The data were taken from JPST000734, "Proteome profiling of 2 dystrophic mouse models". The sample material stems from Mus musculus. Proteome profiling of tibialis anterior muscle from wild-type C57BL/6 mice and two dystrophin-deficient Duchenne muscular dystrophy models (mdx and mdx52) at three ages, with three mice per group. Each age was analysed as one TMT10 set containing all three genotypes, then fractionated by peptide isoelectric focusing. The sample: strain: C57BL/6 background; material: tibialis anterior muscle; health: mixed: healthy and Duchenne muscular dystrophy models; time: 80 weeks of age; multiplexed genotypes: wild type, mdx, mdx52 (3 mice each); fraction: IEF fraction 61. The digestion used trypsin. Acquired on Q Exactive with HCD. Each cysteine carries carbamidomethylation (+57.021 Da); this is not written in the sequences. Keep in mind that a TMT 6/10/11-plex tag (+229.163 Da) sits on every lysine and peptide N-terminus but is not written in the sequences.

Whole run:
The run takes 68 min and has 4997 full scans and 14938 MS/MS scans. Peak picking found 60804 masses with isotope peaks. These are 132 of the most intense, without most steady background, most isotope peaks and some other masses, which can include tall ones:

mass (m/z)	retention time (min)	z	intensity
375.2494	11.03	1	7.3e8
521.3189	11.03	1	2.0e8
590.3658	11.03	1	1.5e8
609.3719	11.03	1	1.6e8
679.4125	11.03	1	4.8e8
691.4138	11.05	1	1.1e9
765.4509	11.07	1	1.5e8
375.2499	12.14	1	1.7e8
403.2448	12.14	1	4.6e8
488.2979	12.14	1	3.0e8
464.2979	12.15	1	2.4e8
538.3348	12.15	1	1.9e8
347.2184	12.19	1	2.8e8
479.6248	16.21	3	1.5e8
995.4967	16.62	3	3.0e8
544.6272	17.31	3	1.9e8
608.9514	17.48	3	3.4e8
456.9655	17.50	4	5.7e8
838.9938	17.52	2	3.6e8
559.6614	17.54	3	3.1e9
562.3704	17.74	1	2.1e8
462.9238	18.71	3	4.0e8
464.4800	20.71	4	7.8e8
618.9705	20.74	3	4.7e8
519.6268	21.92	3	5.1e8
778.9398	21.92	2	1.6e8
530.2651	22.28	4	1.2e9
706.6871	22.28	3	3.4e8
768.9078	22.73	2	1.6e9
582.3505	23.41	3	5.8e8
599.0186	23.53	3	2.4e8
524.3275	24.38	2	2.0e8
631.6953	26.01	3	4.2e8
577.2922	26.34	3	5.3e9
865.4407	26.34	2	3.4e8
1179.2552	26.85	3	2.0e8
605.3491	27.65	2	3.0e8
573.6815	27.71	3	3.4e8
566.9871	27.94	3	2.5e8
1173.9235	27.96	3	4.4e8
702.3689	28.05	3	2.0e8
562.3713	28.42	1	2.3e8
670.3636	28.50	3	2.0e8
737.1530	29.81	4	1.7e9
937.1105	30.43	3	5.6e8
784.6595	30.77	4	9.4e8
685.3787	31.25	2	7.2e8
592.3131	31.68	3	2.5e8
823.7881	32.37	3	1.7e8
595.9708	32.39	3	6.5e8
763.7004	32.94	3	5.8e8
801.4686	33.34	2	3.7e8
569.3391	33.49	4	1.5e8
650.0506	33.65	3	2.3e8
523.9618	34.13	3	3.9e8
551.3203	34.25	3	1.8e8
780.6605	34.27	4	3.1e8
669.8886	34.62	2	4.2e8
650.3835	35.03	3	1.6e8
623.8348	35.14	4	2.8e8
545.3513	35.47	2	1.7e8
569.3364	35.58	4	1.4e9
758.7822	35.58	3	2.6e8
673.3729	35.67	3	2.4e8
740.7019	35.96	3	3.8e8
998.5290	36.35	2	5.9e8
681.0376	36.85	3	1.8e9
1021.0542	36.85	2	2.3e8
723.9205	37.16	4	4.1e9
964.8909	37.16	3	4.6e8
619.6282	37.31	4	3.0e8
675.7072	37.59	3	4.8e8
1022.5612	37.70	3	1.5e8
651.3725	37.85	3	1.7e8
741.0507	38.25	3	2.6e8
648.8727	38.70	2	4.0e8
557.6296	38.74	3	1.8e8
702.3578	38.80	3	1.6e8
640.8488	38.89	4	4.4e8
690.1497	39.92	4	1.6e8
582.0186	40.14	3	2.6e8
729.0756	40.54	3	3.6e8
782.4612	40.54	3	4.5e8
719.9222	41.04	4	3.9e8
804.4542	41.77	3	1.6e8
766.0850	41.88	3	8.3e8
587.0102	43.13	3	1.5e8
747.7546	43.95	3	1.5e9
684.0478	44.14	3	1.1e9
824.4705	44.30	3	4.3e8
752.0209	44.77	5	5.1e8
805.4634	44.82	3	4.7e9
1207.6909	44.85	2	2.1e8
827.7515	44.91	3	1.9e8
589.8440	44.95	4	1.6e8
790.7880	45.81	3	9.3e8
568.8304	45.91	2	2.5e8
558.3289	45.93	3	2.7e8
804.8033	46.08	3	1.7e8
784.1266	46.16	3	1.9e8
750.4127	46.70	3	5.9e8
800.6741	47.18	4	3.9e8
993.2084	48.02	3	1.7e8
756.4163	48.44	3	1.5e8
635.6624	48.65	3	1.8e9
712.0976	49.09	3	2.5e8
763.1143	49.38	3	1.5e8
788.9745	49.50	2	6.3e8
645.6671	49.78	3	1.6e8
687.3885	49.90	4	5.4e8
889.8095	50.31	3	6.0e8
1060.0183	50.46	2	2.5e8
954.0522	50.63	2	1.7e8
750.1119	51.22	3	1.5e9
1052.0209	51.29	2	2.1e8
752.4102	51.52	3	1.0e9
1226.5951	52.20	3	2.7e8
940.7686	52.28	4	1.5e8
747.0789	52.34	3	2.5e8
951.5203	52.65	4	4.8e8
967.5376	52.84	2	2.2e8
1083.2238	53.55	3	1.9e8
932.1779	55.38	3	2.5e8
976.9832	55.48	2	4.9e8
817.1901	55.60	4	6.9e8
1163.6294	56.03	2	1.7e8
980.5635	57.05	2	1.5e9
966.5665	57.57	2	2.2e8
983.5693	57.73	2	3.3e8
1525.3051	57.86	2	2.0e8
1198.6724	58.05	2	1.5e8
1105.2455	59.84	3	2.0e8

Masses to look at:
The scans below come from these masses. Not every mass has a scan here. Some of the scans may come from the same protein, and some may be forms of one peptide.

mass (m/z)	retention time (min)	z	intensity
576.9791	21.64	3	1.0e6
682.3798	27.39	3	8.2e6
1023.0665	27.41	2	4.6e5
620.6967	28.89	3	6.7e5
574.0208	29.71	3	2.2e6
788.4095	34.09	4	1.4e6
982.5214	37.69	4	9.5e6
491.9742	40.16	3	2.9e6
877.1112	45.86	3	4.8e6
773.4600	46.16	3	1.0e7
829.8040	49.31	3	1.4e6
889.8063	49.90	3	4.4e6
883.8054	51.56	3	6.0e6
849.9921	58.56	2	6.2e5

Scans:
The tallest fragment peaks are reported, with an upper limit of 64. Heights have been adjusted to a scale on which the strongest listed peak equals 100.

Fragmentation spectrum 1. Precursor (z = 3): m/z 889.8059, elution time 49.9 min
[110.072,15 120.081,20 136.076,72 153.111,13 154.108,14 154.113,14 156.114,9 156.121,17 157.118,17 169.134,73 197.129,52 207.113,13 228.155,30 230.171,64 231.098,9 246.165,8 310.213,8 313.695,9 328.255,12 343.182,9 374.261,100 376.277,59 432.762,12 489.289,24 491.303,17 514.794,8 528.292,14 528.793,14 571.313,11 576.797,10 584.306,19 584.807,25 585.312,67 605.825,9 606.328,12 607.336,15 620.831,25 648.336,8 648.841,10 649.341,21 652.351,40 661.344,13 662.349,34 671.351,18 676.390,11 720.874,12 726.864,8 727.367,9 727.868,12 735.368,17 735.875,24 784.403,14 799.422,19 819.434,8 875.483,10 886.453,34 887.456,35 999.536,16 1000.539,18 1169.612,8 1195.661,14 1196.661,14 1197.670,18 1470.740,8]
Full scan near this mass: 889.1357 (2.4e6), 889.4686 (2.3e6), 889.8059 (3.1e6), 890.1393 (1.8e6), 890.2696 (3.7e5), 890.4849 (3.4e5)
ID: RLETYYNATEPVISFYDK [fairly confident]
Source protein: Adenylate kinase isoenzyme 1 (Ak1, Q9R0Y5)
Assignments: 136.08 imm Y, 585.31 b7++, 230.17 whole tag, 376.28 y1, 662.35 b9-H2O++, 620.83 b8++, 735.88 b10++, 120.08 imm F, 1197.67 y8, 671.35 b9++, 491.30 y2, 528.79 b6++ isotope, 528.29 b6++, 784.40 b11++, 727.87 b10-NH3++ isotope, 875.48 b5-NH3, 576.80 b7-NH3++, 727.37 b10-NH3++, 310.21 PVI internal, 726.86 b10-H2O++, 1169.61 b7, 1470.74 b10

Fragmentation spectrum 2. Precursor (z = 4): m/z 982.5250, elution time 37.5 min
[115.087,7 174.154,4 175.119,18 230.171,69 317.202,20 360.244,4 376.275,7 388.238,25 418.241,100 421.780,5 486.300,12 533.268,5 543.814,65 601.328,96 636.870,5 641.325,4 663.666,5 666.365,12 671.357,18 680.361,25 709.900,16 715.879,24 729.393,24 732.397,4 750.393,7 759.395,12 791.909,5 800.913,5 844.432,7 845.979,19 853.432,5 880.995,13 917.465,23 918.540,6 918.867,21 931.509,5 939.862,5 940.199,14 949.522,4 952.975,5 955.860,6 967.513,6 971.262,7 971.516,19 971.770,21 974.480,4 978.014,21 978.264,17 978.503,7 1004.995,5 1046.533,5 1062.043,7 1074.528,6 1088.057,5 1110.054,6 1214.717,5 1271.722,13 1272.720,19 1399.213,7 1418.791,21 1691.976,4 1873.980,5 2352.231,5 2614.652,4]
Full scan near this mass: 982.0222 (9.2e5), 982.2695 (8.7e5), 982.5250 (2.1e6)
ID: SAPKEDDASASTSQSSRAASIFGGAKPVDTAAR selected as M+3 [fairly confident]
Source protein: Eukaryotic translation initiation factor 4B (Eif4b, Q8BGD9)
Assignments: 418.24 y4, 601.33 b7++, 230.17 whole tag, 543.81 b6++, 680.36 b9++, 388.24 b2, 715.88 b10++, 729.39 y7, 917.47 b14++, 1418.79 y12, 317.20 b1, 1272.72 y11 isotope, 671.36 b9-H2O++, 175.12 y1, 709.90 y12++, 881.00 y16++, 1271.72 y11, 486.30 b5++, 759.40 b11++, 844.43 b13-H2O++, 750.39 b11-H2O++, 533.27 y5, 853.43 b13++, 421.78 b4++, 800.91 b12-H2O++, 360.24 a2

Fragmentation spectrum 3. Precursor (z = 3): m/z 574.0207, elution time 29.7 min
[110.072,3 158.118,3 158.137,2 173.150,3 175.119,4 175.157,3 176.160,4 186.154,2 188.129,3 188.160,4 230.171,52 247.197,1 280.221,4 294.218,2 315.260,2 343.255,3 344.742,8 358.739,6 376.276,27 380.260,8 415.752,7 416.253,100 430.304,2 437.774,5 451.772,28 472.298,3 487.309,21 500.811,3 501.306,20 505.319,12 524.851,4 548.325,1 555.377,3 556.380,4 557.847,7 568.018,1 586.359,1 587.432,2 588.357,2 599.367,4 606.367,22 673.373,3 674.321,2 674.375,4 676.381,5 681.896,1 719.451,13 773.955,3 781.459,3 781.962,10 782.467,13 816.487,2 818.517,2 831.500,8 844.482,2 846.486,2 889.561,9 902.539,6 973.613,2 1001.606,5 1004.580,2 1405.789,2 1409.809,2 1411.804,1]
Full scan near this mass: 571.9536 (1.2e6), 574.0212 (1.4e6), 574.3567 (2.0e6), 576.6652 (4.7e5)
ID: KEDAVLTEK [confident]
Source protein: Sulfhydryl oxidase 1 (Qsox1, Q8BND5)
Assignments: 416.25 b3++, 230.17 whole tag, 451.77 b4++, 376.28 y1, 606.37 y3, 487.31 y2-H2O, 501.31 b5++, 719.45 y4, 505.32 y2, 889.56 y6, 831.50 b3, 557.85 b6++, 902.54 b4, 358.74 b2++, 1001.61 b5, 599.37 b7-H2O++, 973.61 a5, 818.52 y5, 294.22 b1++, 1004.58 y7, 587.43 b1, 588.36 y3-H2O, 568.02 prec-H2O+++

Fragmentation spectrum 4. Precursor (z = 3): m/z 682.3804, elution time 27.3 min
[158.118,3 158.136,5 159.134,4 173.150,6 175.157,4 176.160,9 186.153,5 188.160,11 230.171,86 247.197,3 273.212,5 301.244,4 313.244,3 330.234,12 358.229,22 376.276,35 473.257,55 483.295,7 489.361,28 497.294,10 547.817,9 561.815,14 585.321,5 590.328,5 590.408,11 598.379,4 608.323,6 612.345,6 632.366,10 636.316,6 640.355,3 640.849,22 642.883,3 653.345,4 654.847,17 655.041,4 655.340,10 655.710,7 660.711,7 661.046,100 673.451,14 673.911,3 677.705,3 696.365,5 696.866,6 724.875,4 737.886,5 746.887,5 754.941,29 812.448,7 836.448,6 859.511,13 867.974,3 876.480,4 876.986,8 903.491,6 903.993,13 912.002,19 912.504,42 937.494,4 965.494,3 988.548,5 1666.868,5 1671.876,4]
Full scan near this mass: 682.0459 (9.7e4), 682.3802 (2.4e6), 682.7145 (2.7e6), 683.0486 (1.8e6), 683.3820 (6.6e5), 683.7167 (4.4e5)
ID: QDYKEGEM[+15.9949]TLK [confident]
Source protein: Proteasome subunit alpha type-4 (Psma4, Q9R1P0)
Assignments: 661.05 prec-CH4SO+++, 230.17 whole tag, 473.26 b2, 376.28 y1, 489.36 y2, 358.23 b1, 654.85 b7++, 673.45 y4-CH4SO, 561.82 b5++, 859.51 y6-CH4SO, 330.23 a1, 590.41 y3, 497.29 b4++, 608.32 a3, 636.32 b3, 590.33 b6++, 988.55 y7-CH4SO

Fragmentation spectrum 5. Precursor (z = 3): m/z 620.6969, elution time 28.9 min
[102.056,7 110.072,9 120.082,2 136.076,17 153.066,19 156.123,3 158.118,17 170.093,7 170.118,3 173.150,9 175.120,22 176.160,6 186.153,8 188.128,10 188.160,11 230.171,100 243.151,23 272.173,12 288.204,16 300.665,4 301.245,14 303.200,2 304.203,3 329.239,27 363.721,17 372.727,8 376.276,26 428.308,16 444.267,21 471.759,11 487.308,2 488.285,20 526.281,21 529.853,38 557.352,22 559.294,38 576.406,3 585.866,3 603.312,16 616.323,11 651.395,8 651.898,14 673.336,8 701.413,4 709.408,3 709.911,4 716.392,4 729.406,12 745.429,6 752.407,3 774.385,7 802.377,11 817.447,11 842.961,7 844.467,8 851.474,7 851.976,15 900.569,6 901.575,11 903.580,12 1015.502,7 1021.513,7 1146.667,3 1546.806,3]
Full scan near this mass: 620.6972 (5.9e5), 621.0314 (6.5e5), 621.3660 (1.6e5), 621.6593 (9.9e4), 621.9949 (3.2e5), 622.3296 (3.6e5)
ID: VDDNEET[-18.0106]IKK [leaning]; VDDNEE[-18.0106]TIKK [doubtful]
The site of the modification is ambiguous.
Source protein: Adenylate kinase isoenzyme 1 (Ak1, Q9R0Y5)
Assignments for the leading candidate: 230.17 whole tag, 559.29 b3, 529.85 y5++, 329.24 b1, 376.28 y1, 444.27 b2, 301.25 a1, 802.38 b5, 673.34 b4, 651.40 y7++, 774.39 a5, 102.06 imm E, 585.87 y6-NH3++

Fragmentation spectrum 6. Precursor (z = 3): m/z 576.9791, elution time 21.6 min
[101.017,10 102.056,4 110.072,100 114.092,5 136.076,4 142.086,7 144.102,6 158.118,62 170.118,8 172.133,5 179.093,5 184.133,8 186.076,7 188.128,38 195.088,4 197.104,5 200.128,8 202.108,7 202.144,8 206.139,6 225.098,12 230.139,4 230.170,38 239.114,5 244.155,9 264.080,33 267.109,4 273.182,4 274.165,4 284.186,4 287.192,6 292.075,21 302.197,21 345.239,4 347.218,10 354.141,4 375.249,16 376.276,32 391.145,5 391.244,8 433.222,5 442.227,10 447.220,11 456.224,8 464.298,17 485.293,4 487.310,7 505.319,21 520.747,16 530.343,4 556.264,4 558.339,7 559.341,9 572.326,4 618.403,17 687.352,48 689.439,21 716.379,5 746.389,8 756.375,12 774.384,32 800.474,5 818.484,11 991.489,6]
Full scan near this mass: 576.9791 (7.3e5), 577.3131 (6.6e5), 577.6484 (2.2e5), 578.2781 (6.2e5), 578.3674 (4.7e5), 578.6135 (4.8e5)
ID: GPTSDSHEALEK [confident]
Source protein: TRIO and F-actin-binding protein (Triobp, Q99KW3)
Assignments: 110.07 imm H, 687.35 b5, 230.17 whole tag, 774.38 b6, 376.28 y1, 689.44 y4, 505.32 y2, 618.40 y3, 520.75 b8++, 756.38 b6-H2O, 225.10 SH internal, 818.48 y5, 447.22 b7-H2O++, 244.16 y2-H2O++, 456.22 b7++, 746.39 a6, 487.31 y2-H2O, 287.19 b1, 197.10 SH-CO internal, 239.11 HE-CO internal, 391.15 TSDS internal, 800.47 y5-H2O, 556.26 b9++, 572.33 b4, 102.06 imm E, 354.14 SHE internal, 485.29 b3, 267.11 HE internal

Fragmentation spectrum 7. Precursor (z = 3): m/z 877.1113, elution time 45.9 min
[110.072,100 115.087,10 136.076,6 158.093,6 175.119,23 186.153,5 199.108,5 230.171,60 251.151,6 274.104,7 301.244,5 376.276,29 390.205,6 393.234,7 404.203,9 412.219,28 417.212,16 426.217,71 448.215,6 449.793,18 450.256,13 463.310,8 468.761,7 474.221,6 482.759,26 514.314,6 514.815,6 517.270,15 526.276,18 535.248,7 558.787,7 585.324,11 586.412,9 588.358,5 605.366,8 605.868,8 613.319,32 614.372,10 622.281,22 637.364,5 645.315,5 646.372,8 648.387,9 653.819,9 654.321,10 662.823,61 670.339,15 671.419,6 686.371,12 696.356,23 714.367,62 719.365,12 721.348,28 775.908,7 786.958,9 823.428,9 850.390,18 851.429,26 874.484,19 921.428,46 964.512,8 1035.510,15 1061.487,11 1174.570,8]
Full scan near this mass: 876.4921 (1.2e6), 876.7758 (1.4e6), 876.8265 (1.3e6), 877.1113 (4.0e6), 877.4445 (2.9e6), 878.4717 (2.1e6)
ID: YGYTHLSTGDLLRAEVSSGSER selected as M+2 [fairly confident]
Source protein: Adenylate kinase isoenzyme 1 (Ak1, Q9R0Y5)
Assignments: 110.07 imm H, 426.22 b5++, 714.37 b4, 662.82 b10++, 230.17 whole tag, 921.43 y9, 613.32 b3, 721.35 y7, 482.76 b6++, 851.43 b5, 175.12 y1, 696.36 b4-H2O, 622.28 y6, 850.39 y8, 526.28 b7++, 417.21 b5-H2O++, 517.27 b7-H2O++, 450.26 b2, 686.37 a4, 719.37 b11++, 585.32 a3, 654.32 b10-H2O++ isotope, 653.82 b10-H2O++, 823.43 a5, 964.51 b6, 274.10 TGD internal, 393.23 b1, 535.25 y5, 775.91 b12++, 136.08 imm Y, 251.15 HL internal, 158.09 y1-NH3, 448.22 y4

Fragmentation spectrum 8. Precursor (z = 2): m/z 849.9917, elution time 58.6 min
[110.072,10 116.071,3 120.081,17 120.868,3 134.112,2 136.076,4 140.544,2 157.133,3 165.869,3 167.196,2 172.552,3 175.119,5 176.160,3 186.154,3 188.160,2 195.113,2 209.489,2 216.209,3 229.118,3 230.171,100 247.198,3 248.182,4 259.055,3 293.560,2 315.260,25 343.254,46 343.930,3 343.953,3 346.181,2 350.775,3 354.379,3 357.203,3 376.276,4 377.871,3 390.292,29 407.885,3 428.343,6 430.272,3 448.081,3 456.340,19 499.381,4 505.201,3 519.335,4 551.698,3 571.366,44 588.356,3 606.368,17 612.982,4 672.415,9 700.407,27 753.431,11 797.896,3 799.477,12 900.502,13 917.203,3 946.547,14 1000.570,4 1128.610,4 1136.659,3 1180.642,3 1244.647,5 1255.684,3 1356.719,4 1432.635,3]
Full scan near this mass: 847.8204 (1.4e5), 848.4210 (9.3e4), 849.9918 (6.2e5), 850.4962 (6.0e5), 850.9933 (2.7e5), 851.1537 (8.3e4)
ID: LLDEVFFSE[+14.0157]K [fairly confident]
Source protein: Proteasome subunit alpha type-4 (Psma4, Q9R1P0)
Assignments: 230.17 whole tag, 343.25 b1, 571.37 b3, 700.41 b4, 315.26 a1, 456.34 b2, 606.37 y3, 120.08 imm F, 946.55 b6, 900.50 y5, 799.48 b5, 753.43 y4, 672.42 a4, 428.34 a2, 1356.72 y9, 1128.61 y7, 376.28 y1, 519.34 y2, 588.36 y3-H2O, 229.12 LD internal, 1180.64 b8

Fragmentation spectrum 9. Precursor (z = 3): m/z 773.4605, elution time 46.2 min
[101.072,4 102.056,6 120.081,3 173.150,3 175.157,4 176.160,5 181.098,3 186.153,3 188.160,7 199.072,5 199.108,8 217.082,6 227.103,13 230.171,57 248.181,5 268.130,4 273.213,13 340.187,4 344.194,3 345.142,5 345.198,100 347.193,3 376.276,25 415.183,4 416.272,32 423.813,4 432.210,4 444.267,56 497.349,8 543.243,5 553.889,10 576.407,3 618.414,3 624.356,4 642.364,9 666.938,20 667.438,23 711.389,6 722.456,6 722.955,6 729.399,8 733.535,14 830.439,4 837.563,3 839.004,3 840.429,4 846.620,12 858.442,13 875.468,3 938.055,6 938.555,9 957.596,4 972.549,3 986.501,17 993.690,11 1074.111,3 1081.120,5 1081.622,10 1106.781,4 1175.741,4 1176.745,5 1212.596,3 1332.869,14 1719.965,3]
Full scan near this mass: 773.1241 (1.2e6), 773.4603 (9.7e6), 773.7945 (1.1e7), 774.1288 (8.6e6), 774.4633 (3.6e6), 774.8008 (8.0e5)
ID: DVPTSEQPELFLKK [confident]
Source protein: Serine/threonine-protein phosphatase 2A 56 kDa regulatory subunit epsilon isoform (Ppp2r5e, Q61151)
Assignments: 345.20 b1, 230.17 whole tag, 444.27 b2, 416.27 a2, 376.28 y1, 667.44 y7++ isotope, 666.94 y7++, 986.50 b7, 733.54 y2, 1332.87 y7, 858.44 b6, 227.10 PE internal, 846.62 y3, 993.69 y4, 553.89 y5++, 642.36 b4, 938.56 y12++ isotope, 729.40 b5, 497.35 y4++, 199.11 PT internal, 722.96 y8-NH3++ isotope, 722.46 y8-NH3++, 938.06 y12++, 711.39 b5-H2O, 217.08 SE internal, 102.06 imm E, 543.24 PTSEQ internal, 199.07 SE-H2O internal, 345.14 SEQ internal, 340.19 PEL internal, 1106.78 y5, 957.60 PELFLK internal, 415.18 PTSE internal, 101.07 imm Q, 423.81 y3++, 624.36 b4-H2O, 840.43 b6-H2O, 181.10 PT-H2O internal, 120.08 imm F, 618.41 y6++, 1212.60 b9, 839.00 y10++

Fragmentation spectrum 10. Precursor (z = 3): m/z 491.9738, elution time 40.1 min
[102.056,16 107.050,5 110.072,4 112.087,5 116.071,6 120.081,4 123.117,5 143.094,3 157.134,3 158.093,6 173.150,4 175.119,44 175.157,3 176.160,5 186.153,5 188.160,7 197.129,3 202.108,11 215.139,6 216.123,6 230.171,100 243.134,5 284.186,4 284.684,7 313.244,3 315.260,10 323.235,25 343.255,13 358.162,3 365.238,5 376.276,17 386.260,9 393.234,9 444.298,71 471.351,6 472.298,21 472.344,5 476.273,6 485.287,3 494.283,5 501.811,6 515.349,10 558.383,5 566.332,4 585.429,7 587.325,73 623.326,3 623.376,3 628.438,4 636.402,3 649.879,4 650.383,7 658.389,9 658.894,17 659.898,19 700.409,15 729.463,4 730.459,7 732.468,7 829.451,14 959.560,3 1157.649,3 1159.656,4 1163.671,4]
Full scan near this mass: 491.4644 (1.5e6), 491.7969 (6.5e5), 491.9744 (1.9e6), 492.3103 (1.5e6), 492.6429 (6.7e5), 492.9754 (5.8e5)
ID: LEDLELKR [confident]
Source protein: Serine/threonine-protein phosphatase 2A 56 kDa regulatory subunit epsilon isoform (Ppp2r5e, Q61151)
Assignments: 230.17 whole tag, 587.33 b3, 444.30 y5++, 175.12 y1, 323.24 y3++, 472.30 b2, 102.06 imm E, 700.41 b4, 829.45 b5, 343.26 b1, 515.35 y2-NH3, 315.26 a1, 501.81 y6++, 471.35 LK internal, 158.09 y1-NH3, 215.14 LE-CO internal, 243.13 LE internal, 112.09 imm R-NH3, 566.33 y7++, 628.44 y3-NH3, 358.16 EDL internal

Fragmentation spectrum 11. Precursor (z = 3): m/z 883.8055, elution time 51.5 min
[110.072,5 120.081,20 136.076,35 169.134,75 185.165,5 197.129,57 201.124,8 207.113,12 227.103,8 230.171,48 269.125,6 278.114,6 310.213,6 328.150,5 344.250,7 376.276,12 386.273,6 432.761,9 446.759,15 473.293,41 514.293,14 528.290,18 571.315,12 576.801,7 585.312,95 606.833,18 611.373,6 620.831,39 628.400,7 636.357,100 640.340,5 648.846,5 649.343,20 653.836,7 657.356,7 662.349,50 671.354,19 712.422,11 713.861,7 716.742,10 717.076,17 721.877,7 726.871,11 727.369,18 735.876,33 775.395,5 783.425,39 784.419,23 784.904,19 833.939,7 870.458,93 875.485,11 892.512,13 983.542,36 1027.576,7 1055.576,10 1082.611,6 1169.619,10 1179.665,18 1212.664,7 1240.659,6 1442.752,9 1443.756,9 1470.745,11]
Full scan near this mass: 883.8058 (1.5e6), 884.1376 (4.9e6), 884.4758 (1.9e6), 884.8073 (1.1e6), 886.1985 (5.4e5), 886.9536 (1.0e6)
Relative to scan 1, the neutral mass is about 18.00 Da lighter. Recurring here: scan 1's b6++, b7, b7++, b8++, b9++, b10, b10++ and y1. Shifted by that mass: scan 1's y2 to 473.29, y8 to 1179.67.
ID: RLETYYNATEPVISFYD[-18.0106]K [fairly confident]
Source protein: Adenylate kinase isoenzyme 1 (Ak1, Q9R0Y5)
Assignments: 636.36 y3, 585.31 b7++, 870.46 y5, 169.13 PV-CO internal, 197.13 PV internal, 662.35 b9-H2O++, 230.17 whole tag, 473.29 y2, 783.43 y4, 620.83 b8++, 983.54 y6, 136.08 imm Y, 735.88 b10++, 120.08 imm F, 671.35 b9++, 727.37 b10-NH3++, 1179.67 y8, 528.29 b6++, 446.76 b5++, 892.51 b5, 376.28 y1, 726.87 b10-H2O++, 875.49 b5-NH3, 712.42 b4-NH3, 1470.75 b10, 1169.62 b7, 1055.58 b6, 1443.76 a10 isotope, 1442.75 a10, 227.10 EP internal, 201.12 IS internal, 576.80 b7-NH3++, 628.40 b3, 1027.58 a6, 1212.66 a8, 833.94 b12++, 1082.61 y7, 1240.66 b8, 386.27 b1, 278.11 YN internal, 611.37 b3-NH3, 310.21 PVI internal, 775.40 b11-H2O++, 328.15 TEP internal

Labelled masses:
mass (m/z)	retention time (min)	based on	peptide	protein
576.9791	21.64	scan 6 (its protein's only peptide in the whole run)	GPTSDSHEALEK	Triobp (rests on one peptide)
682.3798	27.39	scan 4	QDYKEGEM[+15.9949]TLK	Psma4
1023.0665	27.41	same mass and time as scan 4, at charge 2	QDYKEGEM[+15.9949]TLK	Psma4
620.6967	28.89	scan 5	VDDNEET[-18.0106]IKK (site uncertain)	Ak1
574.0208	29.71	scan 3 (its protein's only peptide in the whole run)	KEDAVLTEK	Qsox1 (rests on one peptide)
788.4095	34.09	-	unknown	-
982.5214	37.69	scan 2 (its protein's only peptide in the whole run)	SAPKEDDASASTSQSSRAASIFGGAKPVDTAAR selected as M+3	Eif4b (rests on one peptide)
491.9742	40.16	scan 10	LEDLELKR	Ppp2r5e
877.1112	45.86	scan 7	YGYTHLSTGDLLRAEVSSGSER selected as M+2	Ak1
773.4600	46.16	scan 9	DVPTSEQPELFLKK	Ppp2r5e
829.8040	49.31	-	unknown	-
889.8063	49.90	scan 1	RLETYYNATEPVISFYDK	Ak1
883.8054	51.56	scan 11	RLETYYNATEPVISFYD[-18.0106]K	Ak1
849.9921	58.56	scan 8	LLDEVFFSE[+14.0157]K	Psma4

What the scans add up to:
- Scans 1, 5, 7 and 11: 3 peptides of Adenylate kinase isoenzyme 1 (Ak1, Q9R0Y5). These scans cover residues 32-53 and 139-166 of its 194 residues.
- Scans 4 and 8: 2 peptides of Proteasome subunit alpha type-4 (Psma4, Q9R1P0). These scans cover residues 55-64 and 177-187 of its 261 residues.
- Scans 9 and 10: 2 peptides of Serine/threonine-protein phosphatase 2A 56 kDa regulatory subunit epsilon isoform (Ppp2r5e, Q61151). These scans cover residues 53-66 and 450-457 of its 467 residues.